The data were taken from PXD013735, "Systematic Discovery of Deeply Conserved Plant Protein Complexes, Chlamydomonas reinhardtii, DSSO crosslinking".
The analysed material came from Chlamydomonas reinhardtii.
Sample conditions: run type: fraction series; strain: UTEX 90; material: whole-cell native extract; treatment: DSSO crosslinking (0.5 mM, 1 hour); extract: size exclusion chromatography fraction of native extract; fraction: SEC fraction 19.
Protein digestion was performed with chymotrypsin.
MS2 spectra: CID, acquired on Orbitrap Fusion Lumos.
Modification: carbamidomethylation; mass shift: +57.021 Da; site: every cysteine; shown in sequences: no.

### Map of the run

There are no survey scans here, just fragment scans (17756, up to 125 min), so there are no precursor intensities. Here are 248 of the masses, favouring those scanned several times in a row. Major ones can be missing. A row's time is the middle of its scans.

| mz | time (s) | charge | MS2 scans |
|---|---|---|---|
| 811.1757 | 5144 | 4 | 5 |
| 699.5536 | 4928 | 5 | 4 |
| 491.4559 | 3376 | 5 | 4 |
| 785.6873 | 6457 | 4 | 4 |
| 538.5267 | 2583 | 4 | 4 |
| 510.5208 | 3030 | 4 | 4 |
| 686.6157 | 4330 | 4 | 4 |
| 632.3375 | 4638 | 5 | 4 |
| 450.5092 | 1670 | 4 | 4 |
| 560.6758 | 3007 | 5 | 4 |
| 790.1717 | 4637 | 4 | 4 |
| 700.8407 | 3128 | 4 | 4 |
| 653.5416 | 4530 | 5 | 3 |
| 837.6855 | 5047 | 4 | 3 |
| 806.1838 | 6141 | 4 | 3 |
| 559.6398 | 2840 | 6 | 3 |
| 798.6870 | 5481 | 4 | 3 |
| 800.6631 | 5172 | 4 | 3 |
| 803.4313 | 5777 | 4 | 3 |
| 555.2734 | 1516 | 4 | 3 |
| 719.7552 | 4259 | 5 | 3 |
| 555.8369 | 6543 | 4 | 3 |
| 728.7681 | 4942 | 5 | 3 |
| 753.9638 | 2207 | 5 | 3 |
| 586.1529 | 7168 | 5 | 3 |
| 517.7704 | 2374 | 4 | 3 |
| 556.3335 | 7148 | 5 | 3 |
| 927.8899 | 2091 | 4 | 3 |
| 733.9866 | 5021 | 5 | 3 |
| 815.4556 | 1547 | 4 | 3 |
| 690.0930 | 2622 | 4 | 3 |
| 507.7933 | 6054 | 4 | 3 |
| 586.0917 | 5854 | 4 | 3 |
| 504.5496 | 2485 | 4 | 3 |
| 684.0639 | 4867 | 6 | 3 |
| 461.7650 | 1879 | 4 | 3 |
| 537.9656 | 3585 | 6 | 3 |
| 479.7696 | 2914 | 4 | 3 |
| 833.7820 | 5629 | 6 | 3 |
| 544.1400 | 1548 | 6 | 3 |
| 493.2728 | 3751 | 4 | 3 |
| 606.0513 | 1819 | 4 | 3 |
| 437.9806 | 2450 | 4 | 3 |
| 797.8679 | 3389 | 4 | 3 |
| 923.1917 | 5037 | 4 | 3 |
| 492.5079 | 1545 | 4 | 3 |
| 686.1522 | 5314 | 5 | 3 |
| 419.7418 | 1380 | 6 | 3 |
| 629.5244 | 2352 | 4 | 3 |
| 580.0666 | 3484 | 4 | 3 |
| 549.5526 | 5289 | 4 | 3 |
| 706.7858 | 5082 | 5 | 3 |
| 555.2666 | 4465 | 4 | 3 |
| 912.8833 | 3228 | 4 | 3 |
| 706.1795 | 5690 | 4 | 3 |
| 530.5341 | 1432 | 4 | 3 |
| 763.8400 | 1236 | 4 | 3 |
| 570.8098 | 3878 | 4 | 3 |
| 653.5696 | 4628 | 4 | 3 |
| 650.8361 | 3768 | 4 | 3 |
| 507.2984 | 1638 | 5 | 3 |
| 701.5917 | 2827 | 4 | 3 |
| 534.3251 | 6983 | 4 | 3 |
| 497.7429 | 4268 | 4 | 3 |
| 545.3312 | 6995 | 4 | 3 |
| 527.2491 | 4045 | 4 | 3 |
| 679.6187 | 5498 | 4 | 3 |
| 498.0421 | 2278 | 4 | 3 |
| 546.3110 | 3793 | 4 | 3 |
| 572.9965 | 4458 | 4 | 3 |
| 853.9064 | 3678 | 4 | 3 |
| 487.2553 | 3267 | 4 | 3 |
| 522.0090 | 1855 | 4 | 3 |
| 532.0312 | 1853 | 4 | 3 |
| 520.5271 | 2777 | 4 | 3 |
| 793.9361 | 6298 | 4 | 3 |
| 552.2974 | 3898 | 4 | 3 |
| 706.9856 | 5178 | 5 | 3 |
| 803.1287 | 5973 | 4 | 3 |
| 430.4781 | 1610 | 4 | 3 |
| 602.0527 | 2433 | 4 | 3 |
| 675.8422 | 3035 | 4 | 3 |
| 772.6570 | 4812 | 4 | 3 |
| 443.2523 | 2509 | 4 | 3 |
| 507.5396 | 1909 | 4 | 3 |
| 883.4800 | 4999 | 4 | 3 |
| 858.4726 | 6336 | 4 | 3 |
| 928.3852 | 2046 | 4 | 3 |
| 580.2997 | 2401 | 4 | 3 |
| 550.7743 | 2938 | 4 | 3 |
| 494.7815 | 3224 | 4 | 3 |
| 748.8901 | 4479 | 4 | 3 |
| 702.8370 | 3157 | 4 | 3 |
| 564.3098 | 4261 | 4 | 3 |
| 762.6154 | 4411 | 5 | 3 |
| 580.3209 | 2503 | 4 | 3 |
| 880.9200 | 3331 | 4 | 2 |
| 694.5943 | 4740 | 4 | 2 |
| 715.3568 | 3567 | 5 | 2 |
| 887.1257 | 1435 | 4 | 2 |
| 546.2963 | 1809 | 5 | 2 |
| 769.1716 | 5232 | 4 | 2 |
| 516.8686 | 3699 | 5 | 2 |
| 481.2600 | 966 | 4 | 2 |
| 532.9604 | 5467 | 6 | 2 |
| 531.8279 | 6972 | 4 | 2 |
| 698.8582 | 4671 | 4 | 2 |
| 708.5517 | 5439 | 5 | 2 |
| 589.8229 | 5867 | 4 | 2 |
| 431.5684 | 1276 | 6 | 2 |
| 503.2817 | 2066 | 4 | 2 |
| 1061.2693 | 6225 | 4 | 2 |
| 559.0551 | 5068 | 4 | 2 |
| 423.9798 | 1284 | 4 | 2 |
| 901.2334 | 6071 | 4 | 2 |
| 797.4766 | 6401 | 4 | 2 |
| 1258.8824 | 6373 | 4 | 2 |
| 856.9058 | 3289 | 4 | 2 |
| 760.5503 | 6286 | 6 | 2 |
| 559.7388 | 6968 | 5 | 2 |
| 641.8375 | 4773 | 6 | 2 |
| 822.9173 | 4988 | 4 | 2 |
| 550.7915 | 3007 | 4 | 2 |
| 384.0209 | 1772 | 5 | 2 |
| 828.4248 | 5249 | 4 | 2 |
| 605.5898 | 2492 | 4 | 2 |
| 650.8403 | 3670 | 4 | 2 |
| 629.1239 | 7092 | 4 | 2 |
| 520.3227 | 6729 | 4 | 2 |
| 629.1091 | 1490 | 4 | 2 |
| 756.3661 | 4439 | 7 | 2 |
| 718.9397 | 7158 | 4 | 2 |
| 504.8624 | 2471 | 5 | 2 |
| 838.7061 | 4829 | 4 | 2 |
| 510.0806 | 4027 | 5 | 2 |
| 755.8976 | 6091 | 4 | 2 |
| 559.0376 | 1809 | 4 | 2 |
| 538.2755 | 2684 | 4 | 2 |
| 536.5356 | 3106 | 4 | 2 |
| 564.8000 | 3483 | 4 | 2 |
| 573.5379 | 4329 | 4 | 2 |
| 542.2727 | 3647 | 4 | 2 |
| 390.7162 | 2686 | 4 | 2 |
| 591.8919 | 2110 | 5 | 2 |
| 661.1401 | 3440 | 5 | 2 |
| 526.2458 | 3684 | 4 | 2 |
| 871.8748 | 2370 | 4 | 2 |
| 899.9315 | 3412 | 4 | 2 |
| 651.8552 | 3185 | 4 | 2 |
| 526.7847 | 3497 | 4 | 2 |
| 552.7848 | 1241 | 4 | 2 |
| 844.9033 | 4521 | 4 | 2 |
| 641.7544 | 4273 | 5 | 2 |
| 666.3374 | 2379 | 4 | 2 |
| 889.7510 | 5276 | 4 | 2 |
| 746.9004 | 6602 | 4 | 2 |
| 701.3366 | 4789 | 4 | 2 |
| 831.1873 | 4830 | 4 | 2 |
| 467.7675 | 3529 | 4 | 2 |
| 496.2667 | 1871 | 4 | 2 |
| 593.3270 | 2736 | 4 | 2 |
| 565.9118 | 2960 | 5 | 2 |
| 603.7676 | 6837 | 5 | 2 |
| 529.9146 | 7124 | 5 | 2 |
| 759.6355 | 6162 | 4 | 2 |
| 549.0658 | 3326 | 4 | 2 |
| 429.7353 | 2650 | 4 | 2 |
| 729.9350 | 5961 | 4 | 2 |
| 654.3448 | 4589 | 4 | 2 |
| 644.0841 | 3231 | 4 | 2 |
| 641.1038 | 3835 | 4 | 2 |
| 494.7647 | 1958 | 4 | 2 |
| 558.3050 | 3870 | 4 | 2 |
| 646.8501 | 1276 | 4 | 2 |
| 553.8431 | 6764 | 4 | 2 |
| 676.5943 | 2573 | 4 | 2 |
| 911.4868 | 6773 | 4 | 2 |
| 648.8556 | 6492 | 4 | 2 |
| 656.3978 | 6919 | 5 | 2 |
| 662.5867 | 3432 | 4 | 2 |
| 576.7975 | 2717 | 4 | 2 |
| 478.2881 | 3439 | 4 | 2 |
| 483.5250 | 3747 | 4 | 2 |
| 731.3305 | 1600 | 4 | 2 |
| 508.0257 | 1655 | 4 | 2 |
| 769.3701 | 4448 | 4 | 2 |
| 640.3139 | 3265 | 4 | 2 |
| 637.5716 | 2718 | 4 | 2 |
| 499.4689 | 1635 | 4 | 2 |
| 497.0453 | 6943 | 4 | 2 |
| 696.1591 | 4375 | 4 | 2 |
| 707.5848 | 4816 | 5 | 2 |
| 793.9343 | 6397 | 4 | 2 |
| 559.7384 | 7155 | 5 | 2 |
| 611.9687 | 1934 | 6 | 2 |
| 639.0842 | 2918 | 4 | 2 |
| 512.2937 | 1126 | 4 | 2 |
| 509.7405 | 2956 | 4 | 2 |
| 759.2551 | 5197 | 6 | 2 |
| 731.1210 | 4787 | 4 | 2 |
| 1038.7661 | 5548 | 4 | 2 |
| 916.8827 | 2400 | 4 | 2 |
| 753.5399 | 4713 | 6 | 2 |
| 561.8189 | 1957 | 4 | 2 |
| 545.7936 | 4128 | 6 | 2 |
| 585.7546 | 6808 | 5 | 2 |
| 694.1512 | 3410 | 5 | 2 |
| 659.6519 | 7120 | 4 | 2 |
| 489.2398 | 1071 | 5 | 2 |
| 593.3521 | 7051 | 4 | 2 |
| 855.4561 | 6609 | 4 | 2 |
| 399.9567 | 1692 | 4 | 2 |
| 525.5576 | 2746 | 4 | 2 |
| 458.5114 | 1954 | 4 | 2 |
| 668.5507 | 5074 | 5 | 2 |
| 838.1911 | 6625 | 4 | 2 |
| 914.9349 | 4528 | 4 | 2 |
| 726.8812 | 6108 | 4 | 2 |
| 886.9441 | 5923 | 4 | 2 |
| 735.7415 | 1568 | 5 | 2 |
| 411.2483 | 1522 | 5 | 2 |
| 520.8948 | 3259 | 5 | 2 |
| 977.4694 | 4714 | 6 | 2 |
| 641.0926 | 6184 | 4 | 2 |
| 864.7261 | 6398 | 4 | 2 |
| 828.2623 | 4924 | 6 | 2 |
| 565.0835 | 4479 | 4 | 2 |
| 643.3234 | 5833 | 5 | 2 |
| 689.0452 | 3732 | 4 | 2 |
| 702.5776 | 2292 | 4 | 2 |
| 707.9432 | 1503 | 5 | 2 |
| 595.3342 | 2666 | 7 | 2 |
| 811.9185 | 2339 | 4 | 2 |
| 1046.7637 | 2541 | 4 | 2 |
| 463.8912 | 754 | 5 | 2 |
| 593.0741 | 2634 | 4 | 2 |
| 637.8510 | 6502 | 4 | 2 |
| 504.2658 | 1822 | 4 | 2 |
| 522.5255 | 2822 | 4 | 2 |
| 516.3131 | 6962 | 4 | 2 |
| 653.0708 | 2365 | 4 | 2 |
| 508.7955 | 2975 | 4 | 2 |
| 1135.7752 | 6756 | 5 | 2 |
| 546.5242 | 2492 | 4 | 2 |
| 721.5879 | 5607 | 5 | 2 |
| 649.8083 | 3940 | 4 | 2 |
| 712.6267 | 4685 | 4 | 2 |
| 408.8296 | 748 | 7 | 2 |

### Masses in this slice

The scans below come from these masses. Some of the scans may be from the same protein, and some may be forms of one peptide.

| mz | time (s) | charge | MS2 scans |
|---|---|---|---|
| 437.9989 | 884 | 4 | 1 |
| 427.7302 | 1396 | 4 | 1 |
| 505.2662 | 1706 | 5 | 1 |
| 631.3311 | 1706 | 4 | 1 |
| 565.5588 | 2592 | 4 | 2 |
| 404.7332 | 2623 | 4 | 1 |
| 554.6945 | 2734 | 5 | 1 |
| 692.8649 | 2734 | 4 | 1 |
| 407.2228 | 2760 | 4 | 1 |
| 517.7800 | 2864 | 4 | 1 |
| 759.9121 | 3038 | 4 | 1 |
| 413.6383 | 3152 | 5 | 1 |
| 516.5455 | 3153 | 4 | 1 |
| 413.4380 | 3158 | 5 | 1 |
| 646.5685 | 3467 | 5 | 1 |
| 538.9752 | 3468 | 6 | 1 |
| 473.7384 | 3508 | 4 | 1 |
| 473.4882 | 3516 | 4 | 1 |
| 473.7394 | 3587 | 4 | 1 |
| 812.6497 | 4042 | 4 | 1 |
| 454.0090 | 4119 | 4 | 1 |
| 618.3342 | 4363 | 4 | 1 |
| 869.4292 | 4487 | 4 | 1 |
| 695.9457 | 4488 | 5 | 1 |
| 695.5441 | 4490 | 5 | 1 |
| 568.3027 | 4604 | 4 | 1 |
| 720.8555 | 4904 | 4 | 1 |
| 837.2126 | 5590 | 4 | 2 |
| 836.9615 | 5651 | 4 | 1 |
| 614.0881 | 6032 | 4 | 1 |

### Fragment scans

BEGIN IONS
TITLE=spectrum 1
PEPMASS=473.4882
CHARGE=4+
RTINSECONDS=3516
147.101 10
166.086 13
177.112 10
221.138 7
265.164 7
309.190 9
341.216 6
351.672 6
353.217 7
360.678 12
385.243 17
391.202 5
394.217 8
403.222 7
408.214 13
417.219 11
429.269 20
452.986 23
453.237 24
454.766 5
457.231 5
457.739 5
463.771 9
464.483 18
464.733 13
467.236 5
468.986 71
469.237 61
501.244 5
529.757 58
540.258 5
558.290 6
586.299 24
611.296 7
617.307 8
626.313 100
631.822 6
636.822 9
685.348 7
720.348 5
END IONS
Likeliest peptide: AM[Oxidation]RFPTIGFDKAAMRY - 99%
From: Serine hydroxymethyltransferase (shmt, Q8W4V3)
Assignments:
540.258 y4
611.296 y5
501.244 y8²⁺
529.757 y9²⁺
586.299 y10²⁺
391.202 y10³⁺
636.822 y11²⁺
685.348 y12²⁺
457.231 y12³⁺
558.290 y14³⁺
720.348 b6
360.678 b6²⁺
417.219 b7²⁺
351.672 b6-H2O²⁺
408.214 b7-H2O²⁺
631.822 b11-H2O²⁺
468.986 precursor-H2O⁴⁺
469.237 precursor-H2O⁴⁺ iso1

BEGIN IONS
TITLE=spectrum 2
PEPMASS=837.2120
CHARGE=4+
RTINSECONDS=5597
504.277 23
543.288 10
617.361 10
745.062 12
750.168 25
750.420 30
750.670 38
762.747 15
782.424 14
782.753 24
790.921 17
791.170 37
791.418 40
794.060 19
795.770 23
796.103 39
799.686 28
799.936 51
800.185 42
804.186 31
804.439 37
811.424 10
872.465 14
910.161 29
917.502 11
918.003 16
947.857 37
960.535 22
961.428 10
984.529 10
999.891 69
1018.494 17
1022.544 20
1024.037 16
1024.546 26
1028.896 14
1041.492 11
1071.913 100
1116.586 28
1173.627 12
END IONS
Likeliest peptide: NNIATRIPPTATQGRELPLNQVTELLRSEL with an M+1 precursor - 80%
From: phenylalanine--tRNA ligase (CHLRE_13g603900v5, A0A2K3D1B0), if the peptide is right
Assignments:
504.277 y4
617.361 y5
960.535 y8
917.502 b17²⁺
762.747 b21³⁺
795.770 b22³⁺
872.465 b24³⁺
910.161 b25³⁺
947.857 b26³⁺
999.891 b27³⁺
1028.896 b28³⁺
1071.913 b29³⁺
796.103 b22³⁺ iso1
918.003 b17²⁺ iso1

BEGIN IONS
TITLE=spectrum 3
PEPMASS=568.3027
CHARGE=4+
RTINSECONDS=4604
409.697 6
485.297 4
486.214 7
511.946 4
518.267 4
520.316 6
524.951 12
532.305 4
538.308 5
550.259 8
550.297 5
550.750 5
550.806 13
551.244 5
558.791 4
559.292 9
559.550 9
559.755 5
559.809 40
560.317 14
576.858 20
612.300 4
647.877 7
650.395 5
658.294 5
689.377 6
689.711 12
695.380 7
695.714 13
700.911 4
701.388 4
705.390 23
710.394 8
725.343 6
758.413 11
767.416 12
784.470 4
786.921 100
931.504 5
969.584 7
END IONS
Likeliest peptide: DAERWPDTFLEPVVRQKAL - 90%
From: Sulfatase N-terminal domain-containing protein (CHLRE_02g085850v5, A0A2K3E0V8)
Assignments:
520.316 y9²⁺
576.858 y10²⁺
650.395 y11²⁺
700.911 y12²⁺
538.308 y14³⁺
695.380 y17³⁺
658.294 b5
486.214 b8²⁺
695.714 y17³⁺ iso1

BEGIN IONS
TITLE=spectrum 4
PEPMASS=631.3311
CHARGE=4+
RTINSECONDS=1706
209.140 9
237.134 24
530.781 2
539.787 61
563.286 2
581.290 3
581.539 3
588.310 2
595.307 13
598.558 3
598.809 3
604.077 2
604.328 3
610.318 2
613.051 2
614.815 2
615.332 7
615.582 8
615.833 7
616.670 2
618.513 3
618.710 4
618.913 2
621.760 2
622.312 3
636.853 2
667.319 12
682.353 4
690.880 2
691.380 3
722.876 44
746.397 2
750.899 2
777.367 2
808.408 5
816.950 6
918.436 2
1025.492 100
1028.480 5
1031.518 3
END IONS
Likeliest peptide: REM[Oxidation]IESGVIKLGDKRGESKCTL - 90%
From: ATP synthase subunit beta, mitochondrial (ATP2, P38482)
Assignments:
539.787 y9²⁺
682.353 y12²⁺
746.397 y13²⁺
616.670 y17³⁺
918.436 b8
1031.518 b9
636.853 b11²⁺
722.876 b13²⁺
530.781 y9-H2O²⁺
615.332 precursor-CH4SO⁴⁺
615.582 precursor-CH4SO⁴⁺ iso1
615.833 precursor-CH4SO⁴⁺ iso2

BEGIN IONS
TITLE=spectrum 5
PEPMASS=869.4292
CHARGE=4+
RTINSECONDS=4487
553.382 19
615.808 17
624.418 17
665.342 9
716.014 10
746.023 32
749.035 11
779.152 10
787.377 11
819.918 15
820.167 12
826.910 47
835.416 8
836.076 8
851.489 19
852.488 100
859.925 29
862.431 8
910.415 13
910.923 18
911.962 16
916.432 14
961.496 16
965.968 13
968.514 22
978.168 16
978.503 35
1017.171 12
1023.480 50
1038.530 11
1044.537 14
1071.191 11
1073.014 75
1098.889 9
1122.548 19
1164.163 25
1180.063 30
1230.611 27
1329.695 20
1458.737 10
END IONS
Likeliest peptide: RLAIVAGGDDFDVVDVNYQEQKSDREKYPF with an M+1 precursor - 90%
From: glutathione transferase (CHLRE_17g742300v5, A0A2K3CRU8)
Assignments:
916.432 y14²⁺
965.968 y15²⁺
1023.480 y16²⁺
1073.014 y17²⁺
1122.548 y18²⁺
1180.063 y19²⁺
553.382 b5
624.418 b6
968.514 b10
1230.611 b12
615.808 b12²⁺
665.342 b13²⁺
1071.191 b28³⁺

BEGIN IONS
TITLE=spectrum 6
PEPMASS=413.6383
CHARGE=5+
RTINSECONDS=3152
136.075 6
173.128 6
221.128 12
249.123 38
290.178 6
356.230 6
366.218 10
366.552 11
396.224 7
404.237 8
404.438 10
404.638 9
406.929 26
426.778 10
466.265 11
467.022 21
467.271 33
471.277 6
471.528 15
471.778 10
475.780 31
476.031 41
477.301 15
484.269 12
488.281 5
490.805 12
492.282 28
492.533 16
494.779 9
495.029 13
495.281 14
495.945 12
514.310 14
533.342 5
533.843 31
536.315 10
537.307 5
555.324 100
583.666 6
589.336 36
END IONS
Likeliest peptide: PTVGVNRDKLFEKLGKVY with an M+1 precursor - 65%
From: phenylalanine--tRNA ligase (CHLRE_13g603900v5, A0A2K3D1B0), if the peptide is right
Assignments:
466.265 y4
290.178 y5²⁺
492.282 y8²⁺
366.218 y9³⁺
537.307 y13³⁺
589.336 y15³⁺
484.269 b9²⁺
136.075 Y immonium
366.552 y9³⁺ iso1

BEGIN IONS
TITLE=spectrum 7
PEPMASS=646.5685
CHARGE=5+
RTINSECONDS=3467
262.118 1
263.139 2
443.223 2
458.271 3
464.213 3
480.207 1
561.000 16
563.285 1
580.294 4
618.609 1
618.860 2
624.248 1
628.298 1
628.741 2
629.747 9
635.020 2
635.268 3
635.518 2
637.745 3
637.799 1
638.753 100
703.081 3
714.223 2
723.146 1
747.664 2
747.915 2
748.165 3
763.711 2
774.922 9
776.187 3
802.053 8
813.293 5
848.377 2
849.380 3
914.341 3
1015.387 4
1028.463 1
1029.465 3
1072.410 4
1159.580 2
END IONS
Likeliest peptide: KLVSGGTDNHIVLVDLRPKGVDGSRVERVL - 60%
From: Serine hydroxymethyltransferase (shmt, Q8W4V3), if the peptide is right
Assignments:
458.271 y8²⁺
561.000 y15³⁺
703.081 y19³⁺
774.922 b15²⁺

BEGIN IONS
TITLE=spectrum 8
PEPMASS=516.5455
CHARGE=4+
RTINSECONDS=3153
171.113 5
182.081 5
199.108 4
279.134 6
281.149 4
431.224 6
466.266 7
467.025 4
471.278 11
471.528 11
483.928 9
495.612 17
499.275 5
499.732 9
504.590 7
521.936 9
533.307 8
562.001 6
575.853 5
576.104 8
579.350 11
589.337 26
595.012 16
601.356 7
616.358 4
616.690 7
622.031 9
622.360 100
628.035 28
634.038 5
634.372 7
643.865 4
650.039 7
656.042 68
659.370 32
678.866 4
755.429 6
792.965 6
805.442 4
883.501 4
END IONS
Likeliest peptide: PTVGVNRDKLFEKLGKVY - 99%
From: phenylalanine--tRNA ligase (CHLRE_13g603900v5, A0A2K3D1B0)
Assignments:
182.081 y1
281.149 y2
466.266 y4
579.350 y5
883.501 y15²⁺
589.337 y15³⁺
622.360 y16³⁺
467.025 y16⁴⁺
656.042 y17³⁺
199.108 b2
678.866 b12²⁺
495.612 b13³⁺
533.307 b14³⁺
595.012 b16³⁺
628.035 b17³⁺
171.113 a2

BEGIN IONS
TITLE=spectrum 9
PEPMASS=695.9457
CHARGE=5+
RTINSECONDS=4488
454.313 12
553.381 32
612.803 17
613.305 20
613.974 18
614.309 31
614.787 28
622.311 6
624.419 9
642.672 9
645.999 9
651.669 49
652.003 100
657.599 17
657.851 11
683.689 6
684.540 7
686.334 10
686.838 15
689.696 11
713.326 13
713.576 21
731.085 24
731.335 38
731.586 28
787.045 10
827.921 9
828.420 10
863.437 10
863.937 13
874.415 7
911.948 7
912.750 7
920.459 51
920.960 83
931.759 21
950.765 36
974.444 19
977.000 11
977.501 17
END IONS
Likeliest peptide: RLAIVAGGDDFDVVDVNYQEQKSDREKYPF with an M+2 precursor - 60%
From: glutathione transferase (CHLRE_17g742300v5, A0A2K3CRU8), if the peptide is right
Assignments:
787.045 y19³⁺
874.415 y21³⁺
912.750 y22³⁺
931.759 y23³⁺
950.765 y24³⁺
974.444 y25³⁺
454.313 b4
553.381 b5
624.419 b6

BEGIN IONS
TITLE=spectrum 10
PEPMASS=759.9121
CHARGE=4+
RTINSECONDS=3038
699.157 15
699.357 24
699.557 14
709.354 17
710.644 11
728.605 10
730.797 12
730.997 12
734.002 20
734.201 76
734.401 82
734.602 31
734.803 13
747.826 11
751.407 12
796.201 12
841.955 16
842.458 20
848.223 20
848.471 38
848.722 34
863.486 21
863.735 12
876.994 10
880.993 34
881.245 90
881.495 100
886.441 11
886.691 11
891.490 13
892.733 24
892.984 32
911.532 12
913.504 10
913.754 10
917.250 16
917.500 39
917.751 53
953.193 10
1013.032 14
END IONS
Likeliest peptide: VLERLTGAATGGEVTTNTKVALKSASNGKY - 60%
From: Uncharacterized protein (CHLRE_09g406600v5, A8J7S1), if the peptide is right
Assignments:
841.955 y16²⁺
891.490 y17²⁺
1013.032 y20²⁺
911.532 b9
842.458 y16²⁺ iso1

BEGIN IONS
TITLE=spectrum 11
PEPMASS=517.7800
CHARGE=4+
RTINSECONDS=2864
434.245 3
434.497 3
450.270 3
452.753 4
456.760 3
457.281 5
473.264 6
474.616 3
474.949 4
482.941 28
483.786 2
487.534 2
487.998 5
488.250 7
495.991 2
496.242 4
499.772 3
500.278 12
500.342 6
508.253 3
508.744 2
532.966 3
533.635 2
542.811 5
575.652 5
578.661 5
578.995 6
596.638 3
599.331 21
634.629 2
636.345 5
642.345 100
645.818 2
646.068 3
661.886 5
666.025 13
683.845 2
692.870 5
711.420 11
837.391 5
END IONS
Likeliest peptide: AAEAQQRLDPIAEKAKAAW with an M+1 precursor - 80%
From: Uncharacterized protein (CHLRE_12g558600v5, A0A2K3D5P3), if the peptide is right
Assignments:
542.811 y10²⁺
532.966 y14³⁺
575.652 y15³⁺
599.331 y16³⁺
642.345 y17³⁺
666.025 y18³⁺
499.772 y18⁴⁺

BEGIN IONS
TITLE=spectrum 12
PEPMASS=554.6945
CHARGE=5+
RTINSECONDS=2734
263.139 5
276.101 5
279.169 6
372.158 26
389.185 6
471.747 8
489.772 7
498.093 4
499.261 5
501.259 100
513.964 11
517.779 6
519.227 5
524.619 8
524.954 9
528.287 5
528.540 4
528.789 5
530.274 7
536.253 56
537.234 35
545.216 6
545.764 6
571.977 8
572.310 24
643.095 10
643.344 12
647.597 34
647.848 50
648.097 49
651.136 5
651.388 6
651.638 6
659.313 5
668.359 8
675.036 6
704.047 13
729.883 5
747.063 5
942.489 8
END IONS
Likeliest peptide: REMIESGVIKLGDKRGESKCTLVY with an M+1 precursor - 60%
From: ATP synthase subunit beta, mitochondrial (ATP2, P38482), if the peptide is right
Assignments:
675.036 y18³⁺
704.047 y19³⁺
747.063 y20³⁺
530.274 b4
659.313 b5
572.310 b10²⁺
263.139 y2-H2O
499.261 b9-H2O²⁺

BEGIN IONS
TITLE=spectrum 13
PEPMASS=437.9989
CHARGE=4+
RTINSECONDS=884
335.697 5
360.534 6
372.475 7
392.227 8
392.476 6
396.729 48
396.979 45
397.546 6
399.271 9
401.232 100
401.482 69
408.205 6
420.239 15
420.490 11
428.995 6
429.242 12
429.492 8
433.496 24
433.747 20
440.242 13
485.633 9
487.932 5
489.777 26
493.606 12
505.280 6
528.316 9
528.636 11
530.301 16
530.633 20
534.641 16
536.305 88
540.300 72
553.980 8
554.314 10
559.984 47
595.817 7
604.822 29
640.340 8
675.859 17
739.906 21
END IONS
Likeliest peptide: AAKKAAETVARKSRDF - 99%
From: Small ribosomal subunit protein uS11c (rps11, Q7YKX3)
Assignments:
440.242 y7²⁺
489.777 y8²⁺
540.300 y9²⁺
360.534 y9³⁺
604.822 y10²⁺
640.340 y11²⁺
675.859 y12²⁺
739.906 y13²⁺
493.606 y13³⁺
536.305 y14³⁺
559.984 y15³⁺
420.239 y15⁴⁺
399.271 b4
335.697 b7²⁺
528.636 b15³⁺
595.817 y10-H2O²⁺
433.496 precursor-H2O⁴⁺
433.747 precursor-NH3⁴⁺
420.490 y15⁴⁺ iso1

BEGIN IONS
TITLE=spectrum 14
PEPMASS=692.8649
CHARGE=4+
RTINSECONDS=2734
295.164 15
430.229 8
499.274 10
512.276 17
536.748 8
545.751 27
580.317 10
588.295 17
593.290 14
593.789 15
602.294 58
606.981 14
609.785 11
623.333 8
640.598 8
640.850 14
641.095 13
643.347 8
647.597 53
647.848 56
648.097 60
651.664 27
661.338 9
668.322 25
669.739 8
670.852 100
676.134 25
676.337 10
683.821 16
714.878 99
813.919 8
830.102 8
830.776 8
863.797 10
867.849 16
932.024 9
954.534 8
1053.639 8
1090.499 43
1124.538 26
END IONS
Likeliest peptide: REMIESGVIKLGDKRGESKCTLVY - 60%
From: ATP synthase subunit beta, mitochondrial (ATP2, P38482), if the peptide is right
Assignments:
670.852 y11²⁺
714.878 b13²⁺
830.102 b22³⁺

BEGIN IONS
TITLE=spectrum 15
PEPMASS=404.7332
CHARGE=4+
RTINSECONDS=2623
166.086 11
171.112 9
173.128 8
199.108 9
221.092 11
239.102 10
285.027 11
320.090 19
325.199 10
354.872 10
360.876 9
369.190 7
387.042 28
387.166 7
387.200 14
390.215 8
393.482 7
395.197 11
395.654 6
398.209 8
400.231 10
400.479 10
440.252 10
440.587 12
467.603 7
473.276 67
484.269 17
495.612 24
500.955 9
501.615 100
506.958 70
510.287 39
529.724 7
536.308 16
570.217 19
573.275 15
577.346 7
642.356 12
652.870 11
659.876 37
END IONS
Relative to scan 8, this peptide measures about 447.25 Da lighter. The peaks in common include that scan's b2 and b13³⁺. Shifted by that mass, divided by the ion's charge: that scan's y15²⁺ to 659.876 (y11²⁺ here), y15³⁺ to 440.252 (y11³⁺ here), y16³⁺ to 473.276 (y12³⁺ here), y17³⁺ to 506.958 (y13³⁺ here).
Likeliest peptide: PTVGVNRDKLFEKL - 90%
From: phenylalanine--tRNA ligase (CHLRE_13g603900v5, A0A2K3D1B0)
Assignments:
536.308 y4
325.199 y5²⁺
659.876 y11²⁺
440.252 y11³⁺
473.276 y12³⁺
506.958 y13³⁺
199.108 b2
484.269 b9²⁺
360.876 b10³⁺
495.612 b13³⁺
171.112 a2
400.231 precursor-H2O⁴⁺
400.479 precursor-NH3⁴⁺
440.587 y11³⁺ iso1

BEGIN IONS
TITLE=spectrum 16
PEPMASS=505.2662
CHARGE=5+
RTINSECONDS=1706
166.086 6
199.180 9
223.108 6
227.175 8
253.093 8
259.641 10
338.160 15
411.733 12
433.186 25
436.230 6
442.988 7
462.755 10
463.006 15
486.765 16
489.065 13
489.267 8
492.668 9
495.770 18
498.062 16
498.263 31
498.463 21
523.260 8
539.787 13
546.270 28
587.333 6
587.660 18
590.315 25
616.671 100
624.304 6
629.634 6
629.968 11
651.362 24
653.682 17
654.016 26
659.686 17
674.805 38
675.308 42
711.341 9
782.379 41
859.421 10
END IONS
Likeliest peptide: REM[Oxidation]IESGVIKLGDKRGESKCTL - 60%
From: ATP synthase subunit beta, mitochondrial (ATP2, P38482), if the peptide is right
Assignments:
539.787 y9²⁺
587.660 y16³⁺
616.671 y17³⁺
659.686 y18³⁺
433.186 b3
546.270 b4
675.308 b5
338.160 b5²⁺

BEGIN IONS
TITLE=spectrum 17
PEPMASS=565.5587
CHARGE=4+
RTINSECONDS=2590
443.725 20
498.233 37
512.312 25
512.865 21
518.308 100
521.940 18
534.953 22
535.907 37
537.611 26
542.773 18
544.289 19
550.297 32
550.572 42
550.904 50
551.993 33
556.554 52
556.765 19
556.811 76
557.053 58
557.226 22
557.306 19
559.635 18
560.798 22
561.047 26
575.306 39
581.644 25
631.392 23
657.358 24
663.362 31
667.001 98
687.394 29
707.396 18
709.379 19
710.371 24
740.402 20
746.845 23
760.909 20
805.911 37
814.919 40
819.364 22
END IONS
Likeliest peptide: SGKPLQQM[Oxidation]TVKPETSLVRPF - 90%
From: phenylalanine--tRNA ligase (CHLRE_13g603900v5, A0A2K3D1B0)
Assignments:
518.308 y4
631.392 y5
687.394 y12²⁺
760.909 y13²⁺
550.297 y14³⁺
443.725 b8²⁺
814.919 b15²⁺
805.911 b15-H2O²⁺

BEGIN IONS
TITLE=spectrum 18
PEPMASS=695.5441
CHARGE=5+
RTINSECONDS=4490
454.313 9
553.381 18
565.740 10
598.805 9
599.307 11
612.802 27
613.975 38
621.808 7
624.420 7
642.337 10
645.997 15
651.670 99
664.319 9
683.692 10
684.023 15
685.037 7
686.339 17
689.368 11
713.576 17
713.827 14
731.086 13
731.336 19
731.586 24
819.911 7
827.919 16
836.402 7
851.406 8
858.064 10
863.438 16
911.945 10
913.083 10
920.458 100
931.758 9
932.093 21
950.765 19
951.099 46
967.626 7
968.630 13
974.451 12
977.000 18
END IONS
Likeliest peptide: RLAIVAGGDDFDVVDVNYQEQKSDREKYPF - 60%
From: glutathione transferase (CHLRE_17g742300v5, A0A2K3CRU8), if the peptide is right
Assignments:
931.758 y23³⁺
950.765 y24³⁺
974.451 y25³⁺
664.319 y29⁵⁺
454.313 b4
553.381 b5
624.420 b6
932.093 y23³⁺ iso1
951.099 y24³⁺ iso1

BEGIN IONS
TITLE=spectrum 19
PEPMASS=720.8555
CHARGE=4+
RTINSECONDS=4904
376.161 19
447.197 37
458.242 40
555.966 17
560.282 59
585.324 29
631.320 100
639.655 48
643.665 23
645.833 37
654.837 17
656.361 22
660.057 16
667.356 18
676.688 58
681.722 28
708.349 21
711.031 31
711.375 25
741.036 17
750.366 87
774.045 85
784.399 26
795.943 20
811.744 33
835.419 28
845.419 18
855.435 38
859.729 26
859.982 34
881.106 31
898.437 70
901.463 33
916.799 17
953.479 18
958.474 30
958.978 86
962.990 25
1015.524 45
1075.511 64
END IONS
Likeliest peptide: SVSVPPTRSDILHACDVAEDVAIAHGY with an M+1 precursor - 90%
From: phenylalanine--tRNA ligase (CHLRE_13g603900v5, A0A2K3D1B0)
Assignments:
376.161 y3
447.197 y4
560.282 y5
631.320 y6
845.419 y8
898.437 y25³⁺
953.479 b18²⁺
1075.511 b20²⁺
750.366 b21³⁺
774.045 b22³⁺
811.744 b23³⁺
835.419 b24³⁺
881.106 b25³⁺

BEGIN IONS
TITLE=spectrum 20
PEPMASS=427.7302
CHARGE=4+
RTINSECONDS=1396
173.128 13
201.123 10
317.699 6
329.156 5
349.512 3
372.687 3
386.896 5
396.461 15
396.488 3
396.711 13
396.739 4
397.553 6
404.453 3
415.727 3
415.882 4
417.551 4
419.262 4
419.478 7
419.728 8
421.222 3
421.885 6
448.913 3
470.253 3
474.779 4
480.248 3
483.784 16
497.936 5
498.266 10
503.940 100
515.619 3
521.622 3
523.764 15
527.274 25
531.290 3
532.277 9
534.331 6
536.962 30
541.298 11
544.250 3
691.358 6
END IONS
Likeliest peptide: ITKGYVSEEEAGRRL - 90%
From: Protochlorophyllide reductase, chloroplastic (PORA, Q39617)
Assignments:
415.727 y7²⁺
480.248 y8²⁺
523.764 y9²⁺
349.512 y9³⁺
532.277 y14³⁺

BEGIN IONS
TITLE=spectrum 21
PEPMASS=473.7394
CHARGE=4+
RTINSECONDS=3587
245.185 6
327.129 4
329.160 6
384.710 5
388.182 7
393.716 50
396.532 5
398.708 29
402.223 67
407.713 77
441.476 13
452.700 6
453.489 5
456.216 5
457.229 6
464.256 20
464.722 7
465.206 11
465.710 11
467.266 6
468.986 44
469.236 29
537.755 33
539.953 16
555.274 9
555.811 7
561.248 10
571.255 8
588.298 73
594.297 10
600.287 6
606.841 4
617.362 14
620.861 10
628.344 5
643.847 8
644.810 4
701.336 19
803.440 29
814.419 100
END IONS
Likeliest peptide: AMRFPTIGFDKAAM[Oxidation]RY with an M+1 precursor - 45%
From: Serine hydroxymethyltransferase (shmt, Q8W4V3), if the peptide is right
Assignments:
537.755 y9²⁺
594.297 y10²⁺
396.532 y10³⁺
644.810 y11²⁺
468.986 precursor-H2O⁴⁺
469.236 precursor-NH3⁴⁺

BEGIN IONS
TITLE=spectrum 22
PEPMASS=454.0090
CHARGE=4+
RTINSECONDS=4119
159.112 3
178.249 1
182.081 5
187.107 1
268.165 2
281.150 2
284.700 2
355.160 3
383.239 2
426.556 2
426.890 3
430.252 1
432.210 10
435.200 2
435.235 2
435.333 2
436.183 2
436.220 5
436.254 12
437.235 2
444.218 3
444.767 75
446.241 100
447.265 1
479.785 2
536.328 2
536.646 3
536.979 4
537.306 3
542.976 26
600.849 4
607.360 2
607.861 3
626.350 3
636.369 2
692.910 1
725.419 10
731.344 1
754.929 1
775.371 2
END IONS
Likeliest peptide: SVNQLAEIVEREGKKL - 90%
From: UDP-sulfoquinovose synthase (SQD1, Q763T6)
Assignments:
430.252 y7²⁺
479.785 y8²⁺
536.328 y9²⁺
600.849 y10²⁺
636.369 y11²⁺
692.910 y12²⁺
542.976 y14³⁺
187.107 b2
159.112 a2

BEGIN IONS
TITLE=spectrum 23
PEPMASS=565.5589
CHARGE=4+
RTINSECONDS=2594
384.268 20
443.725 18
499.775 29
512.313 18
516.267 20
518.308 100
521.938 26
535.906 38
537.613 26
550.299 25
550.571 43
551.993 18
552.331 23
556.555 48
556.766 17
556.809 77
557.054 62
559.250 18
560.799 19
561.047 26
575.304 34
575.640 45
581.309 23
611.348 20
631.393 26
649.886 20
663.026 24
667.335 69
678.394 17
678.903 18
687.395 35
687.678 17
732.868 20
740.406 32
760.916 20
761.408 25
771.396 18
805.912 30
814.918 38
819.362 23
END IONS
The same precursor as scan 17 and at about the same time. The peaks in common include that scan's b8²⁺, b15²⁺, y4, y5, y12²⁺, y13²⁺ and y14³⁺.
Likeliest peptide: SGKPLQQM[Oxidation]TVKPETSLVRPF - 90%
From: phenylalanine--tRNA ligase (CHLRE_13g603900v5, A0A2K3D1B0)
Assignments:
518.308 y4
631.393 y5
687.395 y12²⁺
760.916 y13²⁺
550.299 y14³⁺
663.026 y17³⁺
611.348 b6
443.725 b8²⁺
771.396 b14²⁺
814.918 b15²⁺
581.309 b16³⁺
678.394 y12-H2O²⁺
805.912 b15-H2O²⁺
561.047 precursor-H2O⁴⁺

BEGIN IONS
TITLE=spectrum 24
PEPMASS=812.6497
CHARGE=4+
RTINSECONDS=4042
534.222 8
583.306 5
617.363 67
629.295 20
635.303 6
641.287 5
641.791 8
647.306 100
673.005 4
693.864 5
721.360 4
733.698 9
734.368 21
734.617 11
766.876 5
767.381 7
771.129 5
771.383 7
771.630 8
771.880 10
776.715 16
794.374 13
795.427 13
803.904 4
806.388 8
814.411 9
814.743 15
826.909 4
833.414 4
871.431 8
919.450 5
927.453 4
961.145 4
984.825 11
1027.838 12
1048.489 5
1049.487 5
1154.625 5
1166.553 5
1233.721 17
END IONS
Likeliest peptide: VSRAENFDQLRRPDDGATAVEIGNPATAEF with an M+1 precursor - 90%
From: phenylalanine--tRNA ligase (CHLRE_13g603900v5, A0A2K3D1B0)
Assignments:
635.303 y6
919.450 y9
1048.489 y10
733.698 b20³⁺
776.715 b21³⁺
814.411 b22³⁺
833.414 b23³⁺
871.431 b24³⁺
927.453 b26³⁺
961.145 b27³⁺
984.825 b28³⁺
1027.838 b29³⁺
814.743 b22³⁺ iso1
1049.487 y10 iso1

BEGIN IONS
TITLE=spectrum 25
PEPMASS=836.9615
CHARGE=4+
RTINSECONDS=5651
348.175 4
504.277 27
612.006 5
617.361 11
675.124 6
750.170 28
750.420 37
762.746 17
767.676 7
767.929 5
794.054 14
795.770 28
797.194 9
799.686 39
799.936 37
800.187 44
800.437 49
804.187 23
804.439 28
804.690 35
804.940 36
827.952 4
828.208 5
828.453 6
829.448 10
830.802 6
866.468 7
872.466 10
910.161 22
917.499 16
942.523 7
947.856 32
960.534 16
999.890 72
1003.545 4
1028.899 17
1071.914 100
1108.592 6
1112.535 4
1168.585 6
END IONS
Likeliest peptide: NNIATRIPPTATQGRELPLNQVTELLRSEL - 90%
From: phenylalanine--tRNA ligase (CHLRE_13g603900v5, A0A2K3D1B0)
Assignments:
348.175 y3
504.277 y4
617.361 y5
960.534 y8
917.499 b17²⁺
612.006 b17³⁺
762.746 b21³⁺
795.770 b22³⁺
829.448 b23³⁺
872.466 b24³⁺
910.161 b25³⁺
947.856 b26³⁺
999.890 b27³⁺
1028.899 b28³⁺
1071.914 b29³⁺
942.523 y8-H2O

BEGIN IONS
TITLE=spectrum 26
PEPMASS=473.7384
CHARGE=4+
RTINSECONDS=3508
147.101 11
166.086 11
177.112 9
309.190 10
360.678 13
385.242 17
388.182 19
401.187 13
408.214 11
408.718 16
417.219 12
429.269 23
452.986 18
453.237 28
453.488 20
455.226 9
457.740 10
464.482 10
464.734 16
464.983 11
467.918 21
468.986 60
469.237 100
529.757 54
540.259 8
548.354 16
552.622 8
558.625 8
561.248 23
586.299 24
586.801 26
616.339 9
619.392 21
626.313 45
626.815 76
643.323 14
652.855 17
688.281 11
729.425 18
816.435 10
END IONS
Likeliest peptide: AM[Oxidation]RFPTIGFDKAAMRY with an M+1 precursor - 60%
From: Serine hydroxymethyltransferase (shmt, Q8W4V3), if the peptide is right
Assignments:
540.259 y4
529.757 y9²⁺
586.299 y10²⁺
360.678 b6²⁺
417.219 b7²⁺
408.214 b7-H2O²⁺
468.986 precursor-H2O⁴⁺
469.237 precursor-NH3⁴⁺
408.718 b7-H2O²⁺ iso1
586.801 y10²⁺ iso1

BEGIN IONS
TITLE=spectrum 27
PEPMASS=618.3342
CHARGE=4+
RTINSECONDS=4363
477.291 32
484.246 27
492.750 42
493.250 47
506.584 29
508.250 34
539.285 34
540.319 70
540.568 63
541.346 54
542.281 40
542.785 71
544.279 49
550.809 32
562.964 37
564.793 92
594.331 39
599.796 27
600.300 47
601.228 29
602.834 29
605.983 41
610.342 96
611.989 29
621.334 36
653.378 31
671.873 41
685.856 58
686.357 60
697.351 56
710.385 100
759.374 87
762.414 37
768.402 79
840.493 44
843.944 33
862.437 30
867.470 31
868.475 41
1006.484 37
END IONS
Likeliest peptide: GGAGVGKTVLIM[Oxidation]ELINN[Deamidated]VAKAHGGF - 40%; alternatively GGAGVGKTVLIM[Oxidation]ELIN[Deamidated]NVAKAHGGF - 40%
The site of the modification is ambiguous.
From: ATP synthase subunit beta, mitochondrial (ATP2, P38482)
Assignments under the best match:
508.250 y10²⁺
564.793 y11²⁺
621.334 y12²⁺
685.856 y13²⁺
759.374 y14²⁺
506.584 y14³⁺
544.279 y15³⁺
710.385 y20³⁺
762.414 y22³⁺
840.493 b10
477.291 b11²⁺
550.809 b12²⁺
671.873 b14²⁺
686.357 y13²⁺ iso1

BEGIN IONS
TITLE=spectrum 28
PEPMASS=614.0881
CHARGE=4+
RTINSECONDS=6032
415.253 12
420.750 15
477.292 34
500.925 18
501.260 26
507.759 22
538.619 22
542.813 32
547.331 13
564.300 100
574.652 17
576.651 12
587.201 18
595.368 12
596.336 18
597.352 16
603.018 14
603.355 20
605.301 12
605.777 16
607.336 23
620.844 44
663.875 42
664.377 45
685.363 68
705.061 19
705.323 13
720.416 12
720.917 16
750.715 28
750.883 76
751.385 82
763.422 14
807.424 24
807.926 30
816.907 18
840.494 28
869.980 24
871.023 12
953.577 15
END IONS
Likeliest peptide: GGAGVGKTVLIMELINNVAKAHGGF - 90%
From: ATP synthase subunit beta, mitochondrial (ATP2, P38482)
Assignments:
507.759 y10²⁺
564.300 y11²⁺
620.844 y12²⁺
685.363 y13²⁺
750.883 y14²⁺
500.925 y14³⁺
807.424 y15²⁺
538.619 y15³⁺
840.494 b10
420.750 b10²⁺
953.577 b11
477.292 b11²⁺
542.813 b12²⁺
607.336 b13²⁺
663.875 b14²⁺
720.416 b15²⁺
763.422 b24³⁺
501.260 y14³⁺ iso1
664.377 b14²⁺ iso1
720.917 b15²⁺ iso1
751.385 y14²⁺ iso1
807.926 y15²⁺ iso1

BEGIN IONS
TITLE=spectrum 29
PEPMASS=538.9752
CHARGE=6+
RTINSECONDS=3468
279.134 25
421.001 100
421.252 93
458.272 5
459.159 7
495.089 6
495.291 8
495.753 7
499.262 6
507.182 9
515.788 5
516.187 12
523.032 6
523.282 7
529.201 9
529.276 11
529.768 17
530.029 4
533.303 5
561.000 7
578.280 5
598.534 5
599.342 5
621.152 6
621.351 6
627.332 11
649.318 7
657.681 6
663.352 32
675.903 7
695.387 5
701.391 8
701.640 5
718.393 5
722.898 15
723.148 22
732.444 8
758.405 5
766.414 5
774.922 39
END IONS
Likeliest peptide: KLVSGGTDNHIVLVDLRPKGVDGSRVERVL - 60%
From: Serine hydroxymethyltransferase (shmt, Q8W4V3), if the peptide is right
Assignments:
458.272 y8²⁺
515.788 y9²⁺
561.000 y15³⁺
599.342 y16³⁺
758.405 b8
774.922 b15²⁺
421.252 y7-NH3²⁺
766.414 b15-NH3²⁺

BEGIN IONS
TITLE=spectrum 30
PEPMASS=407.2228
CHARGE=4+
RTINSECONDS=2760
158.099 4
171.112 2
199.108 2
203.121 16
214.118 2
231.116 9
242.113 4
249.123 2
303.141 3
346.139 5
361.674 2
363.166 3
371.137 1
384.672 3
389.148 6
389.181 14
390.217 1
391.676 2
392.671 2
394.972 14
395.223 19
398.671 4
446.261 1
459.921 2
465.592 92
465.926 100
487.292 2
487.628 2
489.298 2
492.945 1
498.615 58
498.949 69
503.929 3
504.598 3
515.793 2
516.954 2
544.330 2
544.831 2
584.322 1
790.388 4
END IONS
Likeliest peptide: MVGGIHEVVEKADKL with an M+1 precursor - 85%
From: ATP synthase subunit beta, mitochondrial (ATP2, P38482)
Assignments:
446.261 y4
515.793 y9²⁺
584.322 y10²⁺
465.592 y13³⁺
498.615 y14³⁺
231.116 b2
203.121 a2
214.118 int. VGG
465.926 y13³⁺ iso1
498.949 y14³⁺ iso1

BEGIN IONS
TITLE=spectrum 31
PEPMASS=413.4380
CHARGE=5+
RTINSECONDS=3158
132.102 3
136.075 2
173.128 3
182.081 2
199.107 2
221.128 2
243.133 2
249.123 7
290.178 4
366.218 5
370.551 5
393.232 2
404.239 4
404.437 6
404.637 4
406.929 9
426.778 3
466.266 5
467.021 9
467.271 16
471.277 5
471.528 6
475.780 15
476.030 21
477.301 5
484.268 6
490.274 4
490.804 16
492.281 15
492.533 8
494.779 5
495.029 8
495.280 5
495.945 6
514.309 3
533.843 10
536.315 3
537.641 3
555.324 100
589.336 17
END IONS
The same neutral mass as scan 8, in a different charge state and at about the same time. The peaks in common include that scan's b2, y1, y4 and y15³⁺.
Likeliest peptide: PTVGVNRDKLFEKLGKVY - 90%
From: phenylalanine--tRNA ligase (CHLRE_13g603900v5, A0A2K3D1B0)
Assignments:
182.081 y1
466.266 y4
290.178 y5²⁺
492.281 y8²⁺
366.218 y9³⁺
589.336 y15³⁺
199.107 b2
484.268 b9²⁺
136.075 Y immonium

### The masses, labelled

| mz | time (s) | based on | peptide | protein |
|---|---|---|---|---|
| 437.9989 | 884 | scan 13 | AAKKAAETVARKSRDF | rps11 |
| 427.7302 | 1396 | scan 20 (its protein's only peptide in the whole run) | ITKGYVSEEEAGRRL | PORA (rests on one peptide) |
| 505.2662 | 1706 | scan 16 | REM[Oxidation]IESGVIKLGDKRGESKCTL (uncertain) | ATP2, if the peptide is right |
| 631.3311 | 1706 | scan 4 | REM[Oxidation]IESGVIKLGDKRGESKCTL | ATP2 |
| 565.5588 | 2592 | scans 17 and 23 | SGKPLQQM[Oxidation]TVKPETSLVRPF | phenylalanine--tRNA ligase (A0A2K3D1B0) |
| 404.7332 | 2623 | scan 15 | PTVGVNRDKLFEKL | phenylalanine--tRNA ligase (A0A2K3D1B0) |
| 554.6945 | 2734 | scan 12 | REMIESGVIKLGDKRGESKCTLVY with an M+1 precursor (uncertain) | ATP2, if the peptide is right |
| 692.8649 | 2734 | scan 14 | REMIESGVIKLGDKRGESKCTLVY (uncertain) | ATP2, if the peptide is right |
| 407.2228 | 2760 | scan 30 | MVGGIHEVVEKADKL with an M+1 precursor | ATP2 |
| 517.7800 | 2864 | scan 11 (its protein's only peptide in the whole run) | AAEAQQRLDPIAEKAKAAW with an M+1 precursor (uncertain) | Uncharacterized protein (A0A2K3D5P3), if the peptide is right (rests on one peptide) |
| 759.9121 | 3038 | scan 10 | VLERLTGAATGGEVTTNTKVALKSASNGKY (uncertain) | Uncharacterized protein (A8J7S1), if the peptide is right |
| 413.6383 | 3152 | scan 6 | PTVGVNRDKLFEKLGKVY with an M+1 precursor (uncertain) | phenylalanine--tRNA ligase (A0A2K3D1B0), if the peptide is right |
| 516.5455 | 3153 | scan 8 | PTVGVNRDKLFEKLGKVY | phenylalanine--tRNA ligase (A0A2K3D1B0) |
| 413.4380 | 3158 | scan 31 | PTVGVNRDKLFEKLGKVY | phenylalanine--tRNA ligase (A0A2K3D1B0) |
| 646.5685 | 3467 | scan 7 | KLVSGGTDNHIVLVDLRPKGVDGSRVERVL (uncertain) | shmt, if the peptide is right |
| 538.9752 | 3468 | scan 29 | KLVSGGTDNHIVLVDLRPKGVDGSRVERVL (uncertain) | shmt, if the peptide is right |
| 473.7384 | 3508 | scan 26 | AM[Oxidation]RFPTIGFDKAAMRY with an M+1 precursor (uncertain) | shmt, if the peptide is right |
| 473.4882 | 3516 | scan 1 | AM[Oxidation]RFPTIGFDKAAMRY | shmt |
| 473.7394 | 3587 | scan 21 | AMRFPTIGFDKAAM[Oxidation]RY with an M+1 precursor (only a guess) | shmt, if the peptide is right |
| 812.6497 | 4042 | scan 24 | VSRAENFDQLRRPDDGATAVEIGNPATAEF with an M+1 precursor | phenylalanine--tRNA ligase (A0A2K3D1B0) |
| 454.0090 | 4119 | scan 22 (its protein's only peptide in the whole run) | SVNQLAEIVEREGKKL | SQD1 (rests on one peptide) |
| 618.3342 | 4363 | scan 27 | GGAGVGKTVLIM[Oxidation]ELINN[Deamidated]VAKAHGGF (site uncertain) | ATP2 |
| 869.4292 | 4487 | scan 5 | RLAIVAGGDDFDVVDVNYQEQKSDREKYPF with an M+1 precursor | glutathione transferase (A0A2K3CRU8) |
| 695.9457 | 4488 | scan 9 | RLAIVAGGDDFDVVDVNYQEQKSDREKYPF with an M+2 precursor (uncertain) | glutathione transferase (A0A2K3CRU8), if the peptide is right |
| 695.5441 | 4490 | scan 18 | RLAIVAGGDDFDVVDVNYQEQKSDREKYPF (uncertain) | glutathione transferase (A0A2K3CRU8), if the peptide is right |
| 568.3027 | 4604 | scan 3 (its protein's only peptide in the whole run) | DAERWPDTFLEPVVRQKAL | Sulfatase N-terminal domain-containing protein (A0A2K3E0V8) (rests on one peptide) |
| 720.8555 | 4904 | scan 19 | SVSVPPTRSDILHACDVAEDVAIAHGY with an M+1 precursor | phenylalanine--tRNA ligase (A0A2K3D1B0) |
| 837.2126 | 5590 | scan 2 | NNIATRIPPTATQGRELPLNQVTELLRSEL with an M+1 precursor (uncertain) | phenylalanine--tRNA ligase (A0A2K3D1B0), if the peptide is right |
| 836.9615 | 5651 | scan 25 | NNIATRIPPTATQGRELPLNQVTELLRSEL | phenylalanine--tRNA ligase (A0A2K3D1B0) |
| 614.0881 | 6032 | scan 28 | GGAGVGKTVLIMELINNVAKAHGGF | ATP2 |

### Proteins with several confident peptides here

- Scans 4, 27, 28 and 30: 3 peptides of ATP synthase subunit beta, mitochondrial (ATP2, P38482). These scans cover residues 183-207, 225-246 and 488-502 of its 574 residues. Scans 12, 14 and 16 may belong here too.
- Scans 8, 15, 17, 19, 23, 24, 25 and 31: 6 peptides of phenylalanine--tRNA ligase (CHLRE_13g603900v5, A0A2K3D1B0). These scans cover residues 2-19, 113-132, 361-417 and 431-460 of its 625 residues. Scans 2 and 6 may belong here too.